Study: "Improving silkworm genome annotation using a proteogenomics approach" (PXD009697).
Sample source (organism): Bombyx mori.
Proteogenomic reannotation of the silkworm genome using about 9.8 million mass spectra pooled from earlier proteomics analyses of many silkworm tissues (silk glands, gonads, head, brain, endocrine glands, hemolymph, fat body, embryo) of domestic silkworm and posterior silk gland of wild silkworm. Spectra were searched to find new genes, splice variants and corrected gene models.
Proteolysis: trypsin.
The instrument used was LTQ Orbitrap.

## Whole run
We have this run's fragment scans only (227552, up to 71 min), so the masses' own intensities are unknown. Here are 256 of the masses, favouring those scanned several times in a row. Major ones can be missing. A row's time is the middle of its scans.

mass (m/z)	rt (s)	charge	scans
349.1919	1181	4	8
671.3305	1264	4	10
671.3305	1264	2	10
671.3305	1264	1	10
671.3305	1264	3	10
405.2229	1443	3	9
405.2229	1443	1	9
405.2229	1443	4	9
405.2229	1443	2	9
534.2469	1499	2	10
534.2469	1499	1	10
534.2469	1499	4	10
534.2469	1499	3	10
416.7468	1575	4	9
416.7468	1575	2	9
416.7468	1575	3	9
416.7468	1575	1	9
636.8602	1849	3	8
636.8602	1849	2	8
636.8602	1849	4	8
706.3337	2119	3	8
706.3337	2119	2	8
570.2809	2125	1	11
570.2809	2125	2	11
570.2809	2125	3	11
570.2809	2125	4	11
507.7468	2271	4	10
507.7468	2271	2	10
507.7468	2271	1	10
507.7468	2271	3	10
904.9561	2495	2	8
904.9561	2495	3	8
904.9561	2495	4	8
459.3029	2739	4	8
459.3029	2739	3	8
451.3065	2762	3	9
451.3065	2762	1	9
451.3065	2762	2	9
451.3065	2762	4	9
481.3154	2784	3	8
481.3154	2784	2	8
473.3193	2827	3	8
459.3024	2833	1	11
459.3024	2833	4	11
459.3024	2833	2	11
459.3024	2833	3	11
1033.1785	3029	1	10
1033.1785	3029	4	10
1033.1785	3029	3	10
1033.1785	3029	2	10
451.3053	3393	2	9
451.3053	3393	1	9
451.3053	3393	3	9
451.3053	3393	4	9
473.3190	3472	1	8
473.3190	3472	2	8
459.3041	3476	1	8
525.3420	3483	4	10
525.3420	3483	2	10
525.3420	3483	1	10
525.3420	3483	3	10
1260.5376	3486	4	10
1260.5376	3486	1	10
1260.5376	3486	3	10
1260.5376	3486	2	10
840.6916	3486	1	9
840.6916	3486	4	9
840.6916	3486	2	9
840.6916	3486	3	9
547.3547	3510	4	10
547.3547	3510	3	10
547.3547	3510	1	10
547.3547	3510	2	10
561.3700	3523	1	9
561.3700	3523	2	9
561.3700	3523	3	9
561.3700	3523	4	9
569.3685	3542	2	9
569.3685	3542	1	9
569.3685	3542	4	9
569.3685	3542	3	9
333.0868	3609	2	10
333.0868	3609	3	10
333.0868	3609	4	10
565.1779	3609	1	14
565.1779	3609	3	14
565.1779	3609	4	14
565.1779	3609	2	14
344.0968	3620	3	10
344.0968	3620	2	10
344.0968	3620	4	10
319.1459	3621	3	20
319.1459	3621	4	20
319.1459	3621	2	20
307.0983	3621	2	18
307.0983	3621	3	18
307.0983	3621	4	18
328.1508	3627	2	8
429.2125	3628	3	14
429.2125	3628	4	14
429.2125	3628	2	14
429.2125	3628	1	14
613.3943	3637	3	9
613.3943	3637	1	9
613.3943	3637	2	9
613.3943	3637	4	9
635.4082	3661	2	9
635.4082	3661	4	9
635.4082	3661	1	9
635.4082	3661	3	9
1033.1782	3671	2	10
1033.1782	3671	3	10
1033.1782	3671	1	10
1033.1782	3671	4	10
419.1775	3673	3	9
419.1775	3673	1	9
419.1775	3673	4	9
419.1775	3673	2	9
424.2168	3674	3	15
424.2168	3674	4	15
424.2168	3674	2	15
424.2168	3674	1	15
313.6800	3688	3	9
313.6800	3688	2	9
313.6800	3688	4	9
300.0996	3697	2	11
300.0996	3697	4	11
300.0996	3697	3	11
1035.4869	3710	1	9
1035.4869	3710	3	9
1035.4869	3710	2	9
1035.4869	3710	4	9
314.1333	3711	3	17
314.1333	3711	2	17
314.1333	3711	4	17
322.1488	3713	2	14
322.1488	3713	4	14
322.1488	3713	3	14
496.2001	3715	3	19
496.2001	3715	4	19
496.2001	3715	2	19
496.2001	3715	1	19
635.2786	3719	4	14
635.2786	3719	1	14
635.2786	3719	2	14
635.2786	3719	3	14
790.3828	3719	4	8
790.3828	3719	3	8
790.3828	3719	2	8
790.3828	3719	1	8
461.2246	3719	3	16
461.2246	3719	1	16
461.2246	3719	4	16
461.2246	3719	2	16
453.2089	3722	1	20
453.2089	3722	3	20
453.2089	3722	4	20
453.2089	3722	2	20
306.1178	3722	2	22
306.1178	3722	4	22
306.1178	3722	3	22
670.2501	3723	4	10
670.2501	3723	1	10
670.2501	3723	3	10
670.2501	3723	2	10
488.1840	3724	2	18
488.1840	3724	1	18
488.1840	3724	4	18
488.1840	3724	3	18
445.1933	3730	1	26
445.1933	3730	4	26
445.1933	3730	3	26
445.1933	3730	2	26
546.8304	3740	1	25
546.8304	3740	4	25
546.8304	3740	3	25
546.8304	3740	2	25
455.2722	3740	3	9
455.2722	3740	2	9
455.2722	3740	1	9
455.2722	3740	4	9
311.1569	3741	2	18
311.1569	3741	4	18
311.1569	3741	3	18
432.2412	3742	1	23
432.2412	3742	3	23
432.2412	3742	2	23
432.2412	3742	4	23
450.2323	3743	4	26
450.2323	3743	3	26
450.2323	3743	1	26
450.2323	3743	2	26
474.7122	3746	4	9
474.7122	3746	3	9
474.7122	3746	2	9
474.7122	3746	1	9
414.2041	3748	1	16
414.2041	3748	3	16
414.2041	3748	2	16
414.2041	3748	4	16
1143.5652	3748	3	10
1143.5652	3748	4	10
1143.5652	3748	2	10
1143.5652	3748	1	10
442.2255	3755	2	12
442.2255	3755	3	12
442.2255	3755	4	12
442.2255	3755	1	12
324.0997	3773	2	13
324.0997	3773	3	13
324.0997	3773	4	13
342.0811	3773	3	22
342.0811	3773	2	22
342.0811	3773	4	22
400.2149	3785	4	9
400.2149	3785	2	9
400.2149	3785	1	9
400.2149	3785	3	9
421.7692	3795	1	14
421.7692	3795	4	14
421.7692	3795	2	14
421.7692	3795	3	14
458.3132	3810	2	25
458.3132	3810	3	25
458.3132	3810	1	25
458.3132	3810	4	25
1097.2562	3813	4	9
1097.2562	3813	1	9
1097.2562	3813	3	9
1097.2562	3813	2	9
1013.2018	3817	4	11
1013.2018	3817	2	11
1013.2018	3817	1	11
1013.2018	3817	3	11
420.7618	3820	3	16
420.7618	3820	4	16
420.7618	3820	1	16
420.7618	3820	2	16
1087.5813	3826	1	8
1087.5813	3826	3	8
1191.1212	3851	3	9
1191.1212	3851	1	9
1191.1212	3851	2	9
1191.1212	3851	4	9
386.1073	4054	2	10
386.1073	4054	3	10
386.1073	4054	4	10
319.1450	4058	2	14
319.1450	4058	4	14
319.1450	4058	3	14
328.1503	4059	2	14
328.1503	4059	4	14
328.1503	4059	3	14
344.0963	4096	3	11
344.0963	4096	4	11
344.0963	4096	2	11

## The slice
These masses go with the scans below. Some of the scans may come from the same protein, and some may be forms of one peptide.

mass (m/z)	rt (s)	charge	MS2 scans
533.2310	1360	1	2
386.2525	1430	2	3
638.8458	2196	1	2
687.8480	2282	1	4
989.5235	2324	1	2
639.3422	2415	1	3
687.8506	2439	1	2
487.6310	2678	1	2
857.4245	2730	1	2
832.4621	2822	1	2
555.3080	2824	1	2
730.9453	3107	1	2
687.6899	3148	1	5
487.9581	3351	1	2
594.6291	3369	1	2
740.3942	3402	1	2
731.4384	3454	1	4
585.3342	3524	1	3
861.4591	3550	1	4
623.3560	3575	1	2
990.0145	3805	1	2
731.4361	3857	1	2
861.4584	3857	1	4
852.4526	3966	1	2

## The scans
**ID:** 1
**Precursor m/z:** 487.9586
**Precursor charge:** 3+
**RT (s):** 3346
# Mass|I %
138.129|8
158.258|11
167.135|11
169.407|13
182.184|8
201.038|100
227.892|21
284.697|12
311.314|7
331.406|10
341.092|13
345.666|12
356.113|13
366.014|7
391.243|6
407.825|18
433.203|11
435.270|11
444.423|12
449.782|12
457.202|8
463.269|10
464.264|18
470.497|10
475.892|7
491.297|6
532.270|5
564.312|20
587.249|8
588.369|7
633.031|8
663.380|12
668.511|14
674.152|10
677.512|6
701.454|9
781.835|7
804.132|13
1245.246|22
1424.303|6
Peaks accounted for: 564.312 (y4), 663.380 (y5), 435.270 (y3)
Proposed sequence: LITAVTSLVQ[Deamidated]FLR, probability 0.80
From: Apolipophorins (A0A8R2AHC4), if the peptide is right

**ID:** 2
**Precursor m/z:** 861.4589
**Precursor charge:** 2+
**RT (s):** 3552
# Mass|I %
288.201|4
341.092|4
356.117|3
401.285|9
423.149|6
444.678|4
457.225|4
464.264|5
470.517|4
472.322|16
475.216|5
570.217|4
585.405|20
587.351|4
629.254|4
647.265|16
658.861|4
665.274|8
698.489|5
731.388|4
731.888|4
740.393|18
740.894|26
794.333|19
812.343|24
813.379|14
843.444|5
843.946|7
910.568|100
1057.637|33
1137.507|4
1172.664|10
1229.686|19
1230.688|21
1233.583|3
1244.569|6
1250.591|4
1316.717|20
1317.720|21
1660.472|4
Peaks accounted for: 910.568 (y8), 1057.637 (y9), 740.894 (y13²⁺+i), 812.343 (b7), 1230.688 (y11+i), 1317.720 (y12+i), 1316.717 (y12), 585.405 (y5), 1229.686 (y11), 794.333 (b7-H2O), 740.393 (y13²⁺), 647.265 (b6-H2O), 472.322 (y4), 1172.664 (y10), 401.285 (y3), 665.274 (b6), 423.149 (internal-YSGD), 698.489 (y6), 475.216 (b4-H2O), 1250.591 (b11), 288.201 (y2), 658.861 (y12²⁺), 731.888 (y13-H2O²⁺+i), 731.388 (y13-H2O²⁺), 1137.507 (b10)
Proposed sequence: Q[Deamidated]LYSGDFPDILALLR, probability 0.99
From: Apolipophorins (A0A8R2AHC4)

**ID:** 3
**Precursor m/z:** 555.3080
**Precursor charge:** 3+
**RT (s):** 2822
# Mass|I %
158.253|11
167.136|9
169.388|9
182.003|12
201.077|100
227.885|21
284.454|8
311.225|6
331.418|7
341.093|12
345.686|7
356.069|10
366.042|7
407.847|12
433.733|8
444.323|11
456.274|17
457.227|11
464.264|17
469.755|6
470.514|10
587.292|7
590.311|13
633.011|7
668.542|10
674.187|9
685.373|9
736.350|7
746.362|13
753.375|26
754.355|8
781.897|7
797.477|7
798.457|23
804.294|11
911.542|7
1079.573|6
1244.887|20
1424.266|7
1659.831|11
Peaks accounted for: 753.375 (y6), 798.457 (b7), 590.311 (y5), 685.373 (b6), 433.733 (y7²⁺), 911.542 (b8), 736.350 (y6-NH3)
Proposed sequence: ILEVTQ[Deamidated]ILYSNIQ[Deamidated]K, probability 0.50 or ILEVTQ[Deamidated]ILYSN[Deamidated]IQK, probability 0.30
These differ only in where the modification sits.
From: Apolipophorins (A0A8R2AHC4), if the peptide is right

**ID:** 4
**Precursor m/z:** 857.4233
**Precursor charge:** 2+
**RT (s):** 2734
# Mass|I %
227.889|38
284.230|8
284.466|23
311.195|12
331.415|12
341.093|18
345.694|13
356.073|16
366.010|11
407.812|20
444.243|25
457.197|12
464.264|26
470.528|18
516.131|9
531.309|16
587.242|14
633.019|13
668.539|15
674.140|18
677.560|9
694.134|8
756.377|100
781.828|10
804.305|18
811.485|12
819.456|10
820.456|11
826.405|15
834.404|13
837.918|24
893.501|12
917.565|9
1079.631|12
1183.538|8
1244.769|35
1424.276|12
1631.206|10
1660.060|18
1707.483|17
Peaks accounted for: 756.377 (y14²⁺), 531.309 (y5), 820.456 (y8), 1183.538 (b11)
Proposed sequence: TTPDFANFFAAPSSIK, probability 0.50
From: Apolipophorins (A0A8R2AHC4), if the peptide is right

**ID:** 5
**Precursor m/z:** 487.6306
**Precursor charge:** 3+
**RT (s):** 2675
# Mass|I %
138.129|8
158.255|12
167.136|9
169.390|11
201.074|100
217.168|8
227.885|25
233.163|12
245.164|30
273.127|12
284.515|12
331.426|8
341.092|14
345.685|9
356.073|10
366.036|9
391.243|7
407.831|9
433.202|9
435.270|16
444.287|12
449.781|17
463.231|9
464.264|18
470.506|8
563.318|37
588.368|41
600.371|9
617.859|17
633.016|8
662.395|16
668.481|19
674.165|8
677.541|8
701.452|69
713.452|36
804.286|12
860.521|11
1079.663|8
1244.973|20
Peaks accounted for: 617.859 (y11²⁺), 435.270 (y3), 662.395 (y5)
Proposed sequence: LITAVTSLVQFLR, probability 0.90
From: Apolipophorins (A0A8R2AHC4)

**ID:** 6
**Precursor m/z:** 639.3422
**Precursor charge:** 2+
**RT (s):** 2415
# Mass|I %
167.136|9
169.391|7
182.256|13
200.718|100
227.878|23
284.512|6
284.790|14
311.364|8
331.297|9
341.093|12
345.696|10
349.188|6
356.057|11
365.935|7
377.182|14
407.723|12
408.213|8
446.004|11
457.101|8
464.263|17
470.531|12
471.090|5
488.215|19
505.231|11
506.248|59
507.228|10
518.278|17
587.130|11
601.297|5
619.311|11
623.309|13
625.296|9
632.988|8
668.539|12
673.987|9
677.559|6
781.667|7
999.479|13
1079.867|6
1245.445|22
Peaks accounted for: 518.278 (y9²⁺), 625.296 (y5)
Proposed sequence: ELPSLIAQ[Deamidated]SYR, probability 0.45
From: Apolipophorins (A0A8R2AHC4), if the peptide is right

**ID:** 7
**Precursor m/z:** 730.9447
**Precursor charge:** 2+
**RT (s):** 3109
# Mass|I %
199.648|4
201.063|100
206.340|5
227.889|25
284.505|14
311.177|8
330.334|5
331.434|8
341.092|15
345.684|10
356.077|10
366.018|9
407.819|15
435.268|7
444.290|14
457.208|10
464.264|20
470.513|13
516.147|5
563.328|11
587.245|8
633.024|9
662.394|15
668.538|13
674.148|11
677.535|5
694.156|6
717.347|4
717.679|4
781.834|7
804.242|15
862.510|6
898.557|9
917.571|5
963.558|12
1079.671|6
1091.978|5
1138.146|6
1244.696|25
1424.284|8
Peaks accounted for: 662.394 (y5), 963.558 (y8), 563.328 (y4), 898.557 (b9), 435.268 (y3), 862.510 (y7)
Proposed sequence: LITAVTSLVQFLR, probability 0.90
From: Apolipophorins (A0A8R2AHC4)

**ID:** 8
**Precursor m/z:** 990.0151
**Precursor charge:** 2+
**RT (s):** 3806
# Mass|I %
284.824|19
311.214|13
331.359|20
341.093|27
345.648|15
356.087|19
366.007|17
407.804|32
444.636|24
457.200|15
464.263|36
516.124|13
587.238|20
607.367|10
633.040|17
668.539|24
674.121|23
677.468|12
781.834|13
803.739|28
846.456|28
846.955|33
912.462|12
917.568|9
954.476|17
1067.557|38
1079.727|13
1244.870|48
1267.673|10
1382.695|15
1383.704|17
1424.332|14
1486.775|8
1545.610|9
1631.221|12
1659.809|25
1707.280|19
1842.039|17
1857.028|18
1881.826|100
Peaks accounted for: 1067.557 (y9), 846.955 (y15²⁺+i), 846.456 (y15²⁺), 954.476 (y8), 1383.704 (y12+i), 1382.695 (y12), 912.462 (b9), 1267.673 (y11)
Proposed sequence: GTEPIVDSIIN[Deamidated]TYVETVK, probability 0.50
From: Apolipophorins (A0A8R2AHC4), if the peptide is right

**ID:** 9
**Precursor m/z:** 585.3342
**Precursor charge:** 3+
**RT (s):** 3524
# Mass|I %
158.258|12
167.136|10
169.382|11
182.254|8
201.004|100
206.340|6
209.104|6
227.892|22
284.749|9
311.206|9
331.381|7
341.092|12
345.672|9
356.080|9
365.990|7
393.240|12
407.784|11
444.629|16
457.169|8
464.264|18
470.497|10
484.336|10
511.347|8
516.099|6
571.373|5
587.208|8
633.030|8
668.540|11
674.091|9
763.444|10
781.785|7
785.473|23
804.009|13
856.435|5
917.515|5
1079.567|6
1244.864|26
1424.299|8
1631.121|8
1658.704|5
Peaks accounted for: no assignments
Proposed sequence: unknown

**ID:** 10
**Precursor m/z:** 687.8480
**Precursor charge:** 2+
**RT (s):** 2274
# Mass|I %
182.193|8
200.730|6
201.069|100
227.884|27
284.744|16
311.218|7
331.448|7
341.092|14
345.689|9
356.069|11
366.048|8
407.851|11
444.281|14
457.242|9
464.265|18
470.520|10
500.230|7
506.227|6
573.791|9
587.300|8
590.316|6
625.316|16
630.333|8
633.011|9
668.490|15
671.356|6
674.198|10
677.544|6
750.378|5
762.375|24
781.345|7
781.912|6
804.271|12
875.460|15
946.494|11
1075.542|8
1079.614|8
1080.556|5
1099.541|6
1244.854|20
Peaks accounted for: 762.375 (y6), 625.316 (y5), 875.460 (y7), 946.494 (y8), 573.791 (y10²⁺), 630.333 (y11²⁺), 1075.542 (y9), 500.230 (b5), 1099.541 (b10), 750.378 (b7)
Proposed sequence: DLAEAIHSYVQ[Deamidated]K, probability 0.98
From: Apolipophorins (A0A8R2AHC4)

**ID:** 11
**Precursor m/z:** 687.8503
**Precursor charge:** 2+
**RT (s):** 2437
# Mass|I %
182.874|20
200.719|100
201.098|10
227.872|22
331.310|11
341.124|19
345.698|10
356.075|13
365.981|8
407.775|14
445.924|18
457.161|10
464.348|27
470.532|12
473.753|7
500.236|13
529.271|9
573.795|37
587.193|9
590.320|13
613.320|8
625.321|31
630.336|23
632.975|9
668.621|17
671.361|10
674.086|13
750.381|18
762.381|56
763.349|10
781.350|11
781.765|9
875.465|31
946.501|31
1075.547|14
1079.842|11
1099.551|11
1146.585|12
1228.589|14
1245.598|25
The same precursor as scan 10, but 3 min later. Recurring here: scan 10's b10, y5, y6, y7, y8, y9, y10²⁺ and y11²⁺.
Peaks accounted for: 762.381 (y6), 573.795 (y10²⁺), 625.321 (y5), 875.465 (y7), 946.501 (y8), 630.336 (y11²⁺), 750.381 (b7), 1075.547 (y9), 1228.589 (b11), 500.236 (b5), 1146.585 (y10), 1099.551 (b10), 529.271 (y9-H2O²⁺), 613.320 (b6), 473.753 (y8²⁺)
Proposed sequence: DLAEAIHSYVQ[Deamidated]K, probability 0.99
From: Apolipophorins (A0A8R2AHC4)

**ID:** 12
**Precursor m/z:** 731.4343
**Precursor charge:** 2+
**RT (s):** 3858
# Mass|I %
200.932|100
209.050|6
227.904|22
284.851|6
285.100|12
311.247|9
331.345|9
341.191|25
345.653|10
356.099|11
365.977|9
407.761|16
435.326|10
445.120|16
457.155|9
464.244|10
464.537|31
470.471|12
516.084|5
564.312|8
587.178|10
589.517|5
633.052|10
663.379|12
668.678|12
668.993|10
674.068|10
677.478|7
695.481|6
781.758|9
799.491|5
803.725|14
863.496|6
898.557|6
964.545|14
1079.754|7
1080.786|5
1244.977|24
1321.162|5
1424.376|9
Compared with scan 7, the neutral mass is about 0.98 Da heavier. Shared peaks include scan 7's b9. Moved by the same mass: scan 7's y4 to 564.312, y5 to 663.379, y7 to 863.496, y8 to 964.545.
Peaks accounted for: 964.545 (y8), 663.379 (y5), 564.312 (y4), 863.496 (y7), 898.557 (b9), 799.491 (b8)
Proposed sequence: LITAVTSLVQ[Deamidated]FLR, probability 0.75
From: Apolipophorins (A0A8R2AHC4), if the peptide is right

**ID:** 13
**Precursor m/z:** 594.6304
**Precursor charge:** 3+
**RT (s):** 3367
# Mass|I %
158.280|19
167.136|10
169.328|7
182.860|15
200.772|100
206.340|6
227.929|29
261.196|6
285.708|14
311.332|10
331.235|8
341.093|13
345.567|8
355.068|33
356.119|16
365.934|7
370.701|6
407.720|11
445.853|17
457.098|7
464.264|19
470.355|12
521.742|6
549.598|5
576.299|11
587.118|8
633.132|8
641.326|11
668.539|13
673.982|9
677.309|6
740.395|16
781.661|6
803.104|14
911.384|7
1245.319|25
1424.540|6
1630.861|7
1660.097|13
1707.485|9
Peaks accounted for: no assignments
Proposed sequence: no confident match

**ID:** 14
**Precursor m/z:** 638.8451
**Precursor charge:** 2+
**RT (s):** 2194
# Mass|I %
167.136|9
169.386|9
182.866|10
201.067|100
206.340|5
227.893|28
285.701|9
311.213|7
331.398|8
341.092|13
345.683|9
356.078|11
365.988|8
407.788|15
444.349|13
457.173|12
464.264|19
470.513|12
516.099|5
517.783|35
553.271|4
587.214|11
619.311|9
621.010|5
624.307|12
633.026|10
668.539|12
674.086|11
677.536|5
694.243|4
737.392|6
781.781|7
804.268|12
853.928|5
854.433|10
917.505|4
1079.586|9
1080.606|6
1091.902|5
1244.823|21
Peaks accounted for: 517.783 (y9²⁺), 624.307 (y5), 737.392 (y6), 553.271 (y4)
Proposed sequence: ELPSLIAQSYR, probability 0.85
From: Apolipophorins (A0A8R2AHC4)

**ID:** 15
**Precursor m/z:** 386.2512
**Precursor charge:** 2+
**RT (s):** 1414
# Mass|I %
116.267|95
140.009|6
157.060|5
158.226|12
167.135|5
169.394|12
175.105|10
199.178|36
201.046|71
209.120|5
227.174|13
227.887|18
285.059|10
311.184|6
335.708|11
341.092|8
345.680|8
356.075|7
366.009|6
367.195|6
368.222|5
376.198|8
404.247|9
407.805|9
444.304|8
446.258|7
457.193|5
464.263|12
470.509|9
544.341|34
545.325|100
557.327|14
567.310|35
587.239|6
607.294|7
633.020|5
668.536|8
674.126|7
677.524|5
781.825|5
Peaks accounted for: no assignments
Proposed sequence: no peptide assigned

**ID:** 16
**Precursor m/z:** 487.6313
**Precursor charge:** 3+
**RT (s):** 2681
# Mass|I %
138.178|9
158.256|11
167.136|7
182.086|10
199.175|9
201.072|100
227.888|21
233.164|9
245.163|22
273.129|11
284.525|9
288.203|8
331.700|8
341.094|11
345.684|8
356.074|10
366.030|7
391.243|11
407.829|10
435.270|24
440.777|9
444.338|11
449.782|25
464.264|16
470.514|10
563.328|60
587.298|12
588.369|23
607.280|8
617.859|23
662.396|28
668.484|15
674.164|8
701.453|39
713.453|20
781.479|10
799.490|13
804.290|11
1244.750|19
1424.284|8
Same precursor as scan 5 and at about the same time. Recurring here: that scan's y3, y5 and y11²⁺.
Peaks accounted for: 563.328 (y4), 662.396 (y5), 435.270 (y3), 617.859 (y11²⁺), 799.490 (b8), 781.479 (b8-H2O), 331.700 (y5²⁺), 288.203 (y2)
Proposed sequence: LITAVTSLVQFLR, probability 0.90
From: Apolipophorins (A0A8R2AHC4)

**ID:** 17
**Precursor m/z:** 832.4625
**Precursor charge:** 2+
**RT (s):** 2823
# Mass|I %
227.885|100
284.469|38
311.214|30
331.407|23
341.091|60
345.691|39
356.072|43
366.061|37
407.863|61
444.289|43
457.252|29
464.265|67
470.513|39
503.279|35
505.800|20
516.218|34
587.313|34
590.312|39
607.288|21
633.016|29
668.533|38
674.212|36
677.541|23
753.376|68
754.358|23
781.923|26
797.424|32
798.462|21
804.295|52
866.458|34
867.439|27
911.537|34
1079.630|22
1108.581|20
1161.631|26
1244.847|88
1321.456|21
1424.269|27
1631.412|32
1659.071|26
Peaks accounted for: 753.376 (y6), 590.312 (y5), 503.279 (y4), 866.458 (y7), 911.537 (b8), 1161.631 (b10), 798.462 (b7), 1108.581 (y9)
Proposed sequence: ILEVTQ[Deamidated]ILYSNIQ[Deamidated]K, probability 0.55 or ILEVTQ[Deamidated]ILYSN[Deamidated]IQK, probability 0.20
These differ only in where the modification sits.
From: Apolipophorins (A0A8R2AHC4), if the peptide is right

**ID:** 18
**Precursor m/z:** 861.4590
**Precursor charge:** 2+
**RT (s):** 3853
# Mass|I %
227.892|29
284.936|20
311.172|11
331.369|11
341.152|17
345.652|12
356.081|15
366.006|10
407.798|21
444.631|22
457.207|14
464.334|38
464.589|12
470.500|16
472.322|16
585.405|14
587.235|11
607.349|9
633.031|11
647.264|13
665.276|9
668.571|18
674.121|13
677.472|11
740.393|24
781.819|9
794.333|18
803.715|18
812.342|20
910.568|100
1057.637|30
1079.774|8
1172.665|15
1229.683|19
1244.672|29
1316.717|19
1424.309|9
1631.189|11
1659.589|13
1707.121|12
Same precursor as scan 2, but 5 min later. The peaks in common include that scan's y4, y5, y8, y9, y10, y11, y12 and y13²⁺.
Peaks accounted for: 910.568 (y8), 1057.637 (y9), 740.393 (y13²⁺), 812.342 (b7), 1229.683 (y11), 1316.717 (y12), 794.333 (b7-H2O), 472.322 (y4), 1172.665 (y10), 585.405 (y5), 647.264 (b6-H2O), 665.276 (b6)
Proposed sequence: Q[Deamidated]LYSGDFPDILALLR, probability 0.98
From: Apolipophorins (A0A8R2AHC4)

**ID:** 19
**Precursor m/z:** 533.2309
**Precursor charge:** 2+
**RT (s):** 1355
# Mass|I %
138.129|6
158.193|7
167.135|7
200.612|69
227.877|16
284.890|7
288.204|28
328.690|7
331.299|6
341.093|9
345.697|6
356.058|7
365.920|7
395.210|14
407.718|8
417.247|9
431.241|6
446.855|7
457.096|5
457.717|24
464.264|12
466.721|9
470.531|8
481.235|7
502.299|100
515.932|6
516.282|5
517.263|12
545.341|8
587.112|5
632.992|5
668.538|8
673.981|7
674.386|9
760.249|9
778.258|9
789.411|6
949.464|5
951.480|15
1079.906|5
Peaks accounted for: 288.204 (y2), 395.210 (y6²⁺), 778.258 (b6), 417.247 (y3), 674.386 (y5), 760.249 (b6-H2O), 545.341 (y4), 328.690 (y5-H2O²⁺), 789.411 (y6)
Proposed sequence: C[+58.0055]DDEKELR, probability 0.90
From: Apolipophorins (A0A8R2AHC4)

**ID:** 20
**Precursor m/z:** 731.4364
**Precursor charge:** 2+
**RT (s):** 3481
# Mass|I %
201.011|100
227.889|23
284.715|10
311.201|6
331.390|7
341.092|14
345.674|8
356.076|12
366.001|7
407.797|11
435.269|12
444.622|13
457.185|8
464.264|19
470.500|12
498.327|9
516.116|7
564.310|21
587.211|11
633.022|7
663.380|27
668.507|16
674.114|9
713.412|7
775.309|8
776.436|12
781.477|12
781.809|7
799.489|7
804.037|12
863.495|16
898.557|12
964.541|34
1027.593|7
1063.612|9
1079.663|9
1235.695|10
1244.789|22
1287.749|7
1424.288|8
Compared with scan 7, this peptide measures about 0.98 Da heavier. The peaks in common include scan 7's b9 and y3. Moved by the same mass: that scan's y4 to 564.310, y5 to 663.380, y7 to 863.495, y8 to 964.541.
Peaks accounted for: 964.541 (y8), 663.380 (y5), 564.310 (y4), 863.495 (y7), 435.269 (y3), 898.557 (b9), 781.477 (b8-H2O), 1235.695 (y11), 498.327 (b5), 1063.612 (y9), 1287.749 (b12), 799.489 (b8), 1027.593 (b10)
Proposed sequence: LITAVTSLVQ[Deamidated]FLR, probability 0.99
From: Apolipophorins (A0A8R2AHC4)

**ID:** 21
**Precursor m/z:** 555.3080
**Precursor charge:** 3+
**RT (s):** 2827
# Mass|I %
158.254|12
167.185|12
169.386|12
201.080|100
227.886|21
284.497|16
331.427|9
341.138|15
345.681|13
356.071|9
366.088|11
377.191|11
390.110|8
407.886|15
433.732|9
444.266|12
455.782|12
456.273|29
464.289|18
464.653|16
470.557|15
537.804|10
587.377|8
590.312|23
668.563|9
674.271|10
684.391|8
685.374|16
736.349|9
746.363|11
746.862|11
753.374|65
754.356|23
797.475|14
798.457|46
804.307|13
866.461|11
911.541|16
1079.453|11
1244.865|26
Peaks accounted for: 753.374 (y6), 798.457 (b7), 590.312 (y5), 685.374 (b6), 911.541 (b8), 377.191 (y6²⁺), 866.461 (y7), 736.349 (y6-NH3), 433.732 (y7²⁺)
Proposed sequence: ILEVTQ[Deamidated]ILYSNIQ[Deamidated]K, probability 0.45 or ILEVTQ[Deamidated]ILYSN[Deamidated]IQK, probability 0.30
These differ only in where the modification sits.
From: Apolipophorins (A0A8R2AHC4), if the peptide is right

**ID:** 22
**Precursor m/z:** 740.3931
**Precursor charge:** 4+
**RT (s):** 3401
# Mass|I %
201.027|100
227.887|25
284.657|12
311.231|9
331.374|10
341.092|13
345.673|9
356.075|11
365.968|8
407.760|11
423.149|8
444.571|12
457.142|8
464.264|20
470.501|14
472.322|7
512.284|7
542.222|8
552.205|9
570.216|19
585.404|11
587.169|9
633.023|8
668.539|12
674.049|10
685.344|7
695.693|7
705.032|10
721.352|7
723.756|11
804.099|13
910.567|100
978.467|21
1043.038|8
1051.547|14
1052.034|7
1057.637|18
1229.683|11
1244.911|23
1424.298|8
Compared with scan 18, the neutral mass is about 1236.64 Da heavier. The peaks in common include that scan's y4, y5, y8, y9 and y11.
Peaks accounted for: 910.567 (y8), 1057.637 (y9), 585.404 (y5), 1229.683 (y11), 423.149 (internal-YSGD), 472.322 (y4)
Proposed sequence: LAGEATWSFFKQLYSGDFPDILALLR, probability 0.60
From: Apolipophorins (A0A8R2AHC4), if the peptide is right

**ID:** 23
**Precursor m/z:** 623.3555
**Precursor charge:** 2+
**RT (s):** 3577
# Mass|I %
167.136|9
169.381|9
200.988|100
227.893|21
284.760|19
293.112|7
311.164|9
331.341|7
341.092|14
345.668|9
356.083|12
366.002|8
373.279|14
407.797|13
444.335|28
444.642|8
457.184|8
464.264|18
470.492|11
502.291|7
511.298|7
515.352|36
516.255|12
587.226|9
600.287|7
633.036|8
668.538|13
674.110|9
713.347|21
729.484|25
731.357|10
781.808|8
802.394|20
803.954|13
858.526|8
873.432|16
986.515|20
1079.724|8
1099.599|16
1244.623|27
Peaks accounted for: 515.352 (y5), 729.484 (y7), 713.347 (b6-H2O), 986.515 (b9), 802.394 (b7), 1099.599 (b10), 873.432 (b8), 373.279 (y3), 731.357 (b6), 858.526 (y8), 502.291 (y9-H2O²⁺), 511.298 (y9²⁺)
Proposed sequence: [Gln->pyro-Glu]-QLYETLAALLK, probability 0.99
From: Apolipophorins (A0A8R2AHC4)

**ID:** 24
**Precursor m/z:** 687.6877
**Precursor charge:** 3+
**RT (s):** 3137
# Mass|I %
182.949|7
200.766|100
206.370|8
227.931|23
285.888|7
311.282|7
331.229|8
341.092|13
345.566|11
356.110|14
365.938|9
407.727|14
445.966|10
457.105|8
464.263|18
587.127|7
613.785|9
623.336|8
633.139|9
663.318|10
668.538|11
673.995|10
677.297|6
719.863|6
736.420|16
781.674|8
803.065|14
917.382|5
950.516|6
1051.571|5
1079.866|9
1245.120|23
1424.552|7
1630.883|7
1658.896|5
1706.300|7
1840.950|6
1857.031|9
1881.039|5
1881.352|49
Peaks accounted for: 736.420 (y6), 663.318 (b11²⁺), 613.785 (b10²⁺), 623.336 (y5), 950.516 (y8), 719.863 (b12²⁺), 1051.571 (y9)
Proposed sequence: HKPELQ[Deamidated]EFTN[Deamidated]VITDIFK, probability 0.70
From: Apolipophorins (A0A8R2AHC4), if the peptide is right

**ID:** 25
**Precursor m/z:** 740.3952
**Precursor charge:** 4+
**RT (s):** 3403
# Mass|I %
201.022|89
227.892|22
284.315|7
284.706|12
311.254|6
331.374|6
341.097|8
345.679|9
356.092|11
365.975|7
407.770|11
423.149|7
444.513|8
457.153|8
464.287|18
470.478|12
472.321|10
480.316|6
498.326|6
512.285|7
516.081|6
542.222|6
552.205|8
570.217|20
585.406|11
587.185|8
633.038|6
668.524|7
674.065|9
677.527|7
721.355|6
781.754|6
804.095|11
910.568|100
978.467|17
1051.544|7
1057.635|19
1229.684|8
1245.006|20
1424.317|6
Compared with scan 18, the neutral mass is about 1236.65 Da heavier. The peaks in common include that scan's y4, y5, y8, y9 and y11.
Peaks accounted for: 910.568 (y8), 1057.635 (y9), 585.406 (y5), 472.321 (y4), 1229.684 (y11), 423.149 (internal-YSGD)
Proposed sequence: LAGEATWSFFKQLYSGDFPDILALLR, probability 0.60
From: Apolipophorins (A0A8R2AHC4), if the peptide is right

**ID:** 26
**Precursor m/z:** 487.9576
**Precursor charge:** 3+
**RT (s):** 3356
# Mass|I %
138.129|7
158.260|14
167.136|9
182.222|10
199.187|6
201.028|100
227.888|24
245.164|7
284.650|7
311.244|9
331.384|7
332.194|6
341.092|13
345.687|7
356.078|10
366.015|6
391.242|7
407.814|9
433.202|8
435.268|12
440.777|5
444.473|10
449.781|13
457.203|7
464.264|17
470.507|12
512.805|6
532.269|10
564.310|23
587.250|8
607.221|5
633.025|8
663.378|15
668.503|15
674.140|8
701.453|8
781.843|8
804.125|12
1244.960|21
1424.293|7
Same neutral mass as scan 20, at another charge, but 2 min earlier. The peaks in common include scan 20's y3, y4 and y5.
Peaks accounted for: 564.310 (y4), 663.378 (y5), 435.268 (y3), 332.194 (y5²⁺)
Proposed sequence: LITAVTSLVQ[Deamidated]FLR, probability 0.65
From: Apolipophorins (A0A8R2AHC4), if the peptide is right

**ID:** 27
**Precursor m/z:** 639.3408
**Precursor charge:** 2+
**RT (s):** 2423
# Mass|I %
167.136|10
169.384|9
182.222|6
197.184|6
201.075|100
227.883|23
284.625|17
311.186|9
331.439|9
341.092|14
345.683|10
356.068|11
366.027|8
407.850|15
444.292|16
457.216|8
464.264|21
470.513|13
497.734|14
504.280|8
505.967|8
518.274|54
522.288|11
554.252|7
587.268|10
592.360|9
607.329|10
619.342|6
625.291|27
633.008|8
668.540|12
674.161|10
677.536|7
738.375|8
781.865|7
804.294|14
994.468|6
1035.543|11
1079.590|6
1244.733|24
Compared with scan 14, this peptide measures about 0.99 Da heavier. Shifted by that mass, divided by the ion's charge: scan 14's y4 to 554.252, y5 to 625.291, y6 to 738.375, y9²⁺ to 518.274.
Peaks accounted for: 518.274 (y9²⁺), 625.291 (y5), 1035.543 (y9), 522.288 (b5-H2O), 738.375 (y6), 554.252 (y4)
Proposed sequence: ELPSLIAQ[Deamidated]SYR, probability 0.80
From: Apolipophorins (A0A8R2AHC4), if the peptide is right

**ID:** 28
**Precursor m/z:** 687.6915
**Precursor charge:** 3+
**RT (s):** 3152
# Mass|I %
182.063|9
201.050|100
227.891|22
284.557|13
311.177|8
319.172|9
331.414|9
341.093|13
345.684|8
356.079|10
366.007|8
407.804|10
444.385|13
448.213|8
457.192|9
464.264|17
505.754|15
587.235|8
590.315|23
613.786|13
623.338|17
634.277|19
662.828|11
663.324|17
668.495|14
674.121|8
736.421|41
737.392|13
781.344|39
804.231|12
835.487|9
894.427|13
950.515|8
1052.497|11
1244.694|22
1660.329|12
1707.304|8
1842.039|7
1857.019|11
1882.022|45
Peaks accounted for: 736.421 (y6), 663.324 (b11²⁺), 623.338 (y5), 505.754 (b8²⁺), 613.786 (b10²⁺), 835.487 (y7), 950.515 (y8)
Proposed sequence: HKPELQ[Deamidated]EFTN[Deamidated]VITDIFK, probability 0.65 or HKPELQEFTN[Deamidated]VITDIFK picked at isotope +1, probability 0.05
Either deamidation, or the instrument picked a heavier isotope.
From: Apolipophorins (A0A8R2AHC4), if the peptide is right

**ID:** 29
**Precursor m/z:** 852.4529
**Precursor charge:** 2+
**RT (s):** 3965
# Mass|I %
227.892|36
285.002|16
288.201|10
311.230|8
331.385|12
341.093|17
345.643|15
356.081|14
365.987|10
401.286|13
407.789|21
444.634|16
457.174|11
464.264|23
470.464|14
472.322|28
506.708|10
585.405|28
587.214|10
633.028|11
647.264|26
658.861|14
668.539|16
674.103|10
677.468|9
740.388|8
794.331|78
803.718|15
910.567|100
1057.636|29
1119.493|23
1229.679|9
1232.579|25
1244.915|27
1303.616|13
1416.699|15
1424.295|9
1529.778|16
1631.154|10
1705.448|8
Relative to scan 2, the neutral mass is about 18.01 Da lighter. Recurring here: scan 2's y3, y4, y5, y8, y9, y11, y12²⁺ and y13²⁺. Moved by the same mass: scan 2's b6 to 647.264, b7 to 794.331, b10 to 1119.493, b11 to 1232.579.
Peaks accounted for: 910.567 (y8), 794.331 (b7), 1057.636 (y9), 585.405 (y5), 472.322 (y4), 647.264 (b6), 1232.579 (b11), 1119.493 (b10), 1529.778 (b14), 1416.699 (b13), 658.861 (y12²⁺), 1303.616 (b12), 401.286 (y3), 288.201 (y2), 1229.679 (y11), 740.388 (y13²⁺)
Proposed sequence: [Gln->pyro-Glu]-QLYSGDFPDILALLR, probability 0.99
From: Apolipophorins (A0A8R2AHC4)

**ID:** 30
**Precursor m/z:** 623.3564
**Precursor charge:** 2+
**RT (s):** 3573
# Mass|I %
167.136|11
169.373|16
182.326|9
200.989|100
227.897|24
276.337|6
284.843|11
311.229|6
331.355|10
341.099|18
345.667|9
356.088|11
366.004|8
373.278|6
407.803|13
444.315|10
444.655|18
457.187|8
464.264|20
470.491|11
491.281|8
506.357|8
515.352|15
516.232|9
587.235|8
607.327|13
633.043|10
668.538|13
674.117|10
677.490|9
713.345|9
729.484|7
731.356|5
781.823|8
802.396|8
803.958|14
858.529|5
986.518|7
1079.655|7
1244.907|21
The same precursor as scan 23 and at about the same time. Shared peaks include that scan's b6, b7, b9, y3, y5, y7 and y8.
Peaks accounted for: 515.352 (y5), 444.315 (y4), 713.345 (b6-H2O), 802.396 (b7), 729.484 (y7), 986.518 (b9), 373.278 (y3), 731.356 (b6), 858.529 (y8)
Proposed sequence: [Gln->pyro-Glu]-QLYETLAALLK, probability 0.90
From: Apolipophorins (A0A8R2AHC4)

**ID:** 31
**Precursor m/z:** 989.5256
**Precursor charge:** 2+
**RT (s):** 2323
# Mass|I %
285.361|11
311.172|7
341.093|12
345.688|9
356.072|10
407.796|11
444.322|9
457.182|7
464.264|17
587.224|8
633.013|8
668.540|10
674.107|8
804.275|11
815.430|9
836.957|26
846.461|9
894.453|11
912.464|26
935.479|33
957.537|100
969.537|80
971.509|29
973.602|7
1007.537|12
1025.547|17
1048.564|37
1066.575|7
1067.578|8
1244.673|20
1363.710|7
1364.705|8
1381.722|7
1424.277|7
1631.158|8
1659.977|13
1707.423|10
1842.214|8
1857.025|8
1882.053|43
Peaks accounted for: 1048.564 (y9-H2O), 935.479 (y8-H2O), 836.957 (y15-H2O²⁺), 912.464 (b9), 1025.547 (b10), 1007.537 (b10-H2O), 894.453 (b9-H2O), 1067.578 (y9+i), 1364.705 (y12-NH3), 1363.710 (y12-H2O), 1066.575 (y9), 1381.722 (y12)
Proposed sequence: GTEPIVDSIINTYVETVK, probability 0.60
From: Apolipophorins (A0A8R2AHC4), if the peptide is right

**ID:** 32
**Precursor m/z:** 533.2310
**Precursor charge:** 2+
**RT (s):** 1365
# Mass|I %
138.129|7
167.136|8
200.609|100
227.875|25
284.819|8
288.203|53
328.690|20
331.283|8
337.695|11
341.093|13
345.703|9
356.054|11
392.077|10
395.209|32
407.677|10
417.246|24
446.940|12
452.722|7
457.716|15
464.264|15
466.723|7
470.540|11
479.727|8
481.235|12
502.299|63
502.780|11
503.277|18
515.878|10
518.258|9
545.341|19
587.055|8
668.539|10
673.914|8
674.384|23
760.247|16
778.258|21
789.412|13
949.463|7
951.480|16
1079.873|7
Same precursor as scan 19 and at about the same time. Shared peaks include scan 19's b6, y2, y3, y4, y5, y6 and y6²⁺.
Peaks accounted for: 288.203 (y2), 395.209 (y6²⁺), 417.246 (y3), 674.384 (y5), 778.258 (b6), 328.690 (y5-H2O²⁺), 545.341 (y4), 760.247 (b6-H2O), 789.412 (y6), 337.695 (y5²⁺), 392.077 (b3), 452.722 (y7²⁺)
Proposed sequence: C[+58.0055]DDEKELR, probability 0.90
From: Apolipophorins (A0A8R2AHC4)

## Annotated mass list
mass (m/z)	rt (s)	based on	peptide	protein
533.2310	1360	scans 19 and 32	C[+58.0055]DDEKELR	Apolipophorins (A0A8R2AHC4)
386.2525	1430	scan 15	unassigned	-
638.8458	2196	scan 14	ELPSLIAQSYR	Apolipophorins (A0A8R2AHC4)
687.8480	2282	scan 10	DLAEAIHSYVQ[Deamidated]K	Apolipophorins (A0A8R2AHC4)
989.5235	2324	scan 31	GTEPIVDSIINTYVETVK (uncertain)	Apolipophorins (A0A8R2AHC4), if the peptide is right
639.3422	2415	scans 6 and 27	ELPSLIAQ[Deamidated]SYR (uncertain)	Apolipophorins (A0A8R2AHC4), if the peptide is right
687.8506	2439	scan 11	DLAEAIHSYVQ[Deamidated]K	Apolipophorins (A0A8R2AHC4)
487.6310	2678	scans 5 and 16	LITAVTSLVQFLR	Apolipophorins (A0A8R2AHC4)
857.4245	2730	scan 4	TTPDFANFFAAPSSIK (uncertain)	Apolipophorins (A0A8R2AHC4), if the peptide is right
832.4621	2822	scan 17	ILEVTQ[Deamidated]ILYSNIQ[Deamidated]K (uncertain)	Apolipophorins (A0A8R2AHC4), if the peptide is right
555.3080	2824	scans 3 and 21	ILEVTQ[Deamidated]ILYSNIQ[Deamidated]K (uncertain)	Apolipophorins (A0A8R2AHC4), if the peptide is right
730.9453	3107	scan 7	LITAVTSLVQFLR	Apolipophorins (A0A8R2AHC4)
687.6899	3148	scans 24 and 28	HKPELQ[Deamidated]EFTN[Deamidated]VITDIFK (uncertain)	Apolipophorins (A0A8R2AHC4), if the peptide is right
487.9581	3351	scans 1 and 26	LITAVTSLVQ[Deamidated]FLR (uncertain)	Apolipophorins (A0A8R2AHC4), if the peptide is right
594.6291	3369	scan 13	unassigned	-
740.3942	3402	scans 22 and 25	LAGEATWSFFKQLYSGDFPDILALLR (uncertain)	Apolipophorins (A0A8R2AHC4), if the peptide is right
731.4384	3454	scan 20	LITAVTSLVQ[Deamidated]FLR	Apolipophorins (A0A8R2AHC4)
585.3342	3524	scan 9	unassigned	-
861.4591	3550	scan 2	Q[Deamidated]LYSGDFPDILALLR	Apolipophorins (A0A8R2AHC4)
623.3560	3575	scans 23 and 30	[Gln->pyro-Glu]-QLYETLAALLK	Apolipophorins (A0A8R2AHC4)
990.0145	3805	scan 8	GTEPIVDSIIN[Deamidated]TYVETVK (only a guess)	Apolipophorins (A0A8R2AHC4), if the peptide is right
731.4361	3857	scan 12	LITAVTSLVQ[Deamidated]FLR (uncertain)	Apolipophorins (A0A8R2AHC4), if the peptide is right
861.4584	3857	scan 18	Q[Deamidated]LYSGDFPDILALLR	Apolipophorins (A0A8R2AHC4)
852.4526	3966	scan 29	[Gln->pyro-Glu]-QLYSGDFPDILALLR	Apolipophorins (A0A8R2AHC4)

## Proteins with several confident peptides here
- Scans 2, 5, 7, 10, 11, 14, 16, 18, 19, 20, 23, 29, 30 and 32: 6 peptides of Apolipophorins (A0A8R2AHC4). These scans cover residues 2506-2516, 2568-2578, 2628-2639, 2646-2653, 2659-2671 and 2713-2727 of its 3317 residues. Scans 1, 3, 4, 6, 8, 12, 17, 21, 22, 24, 25, 26, 27, 28 and 31 may belong here too.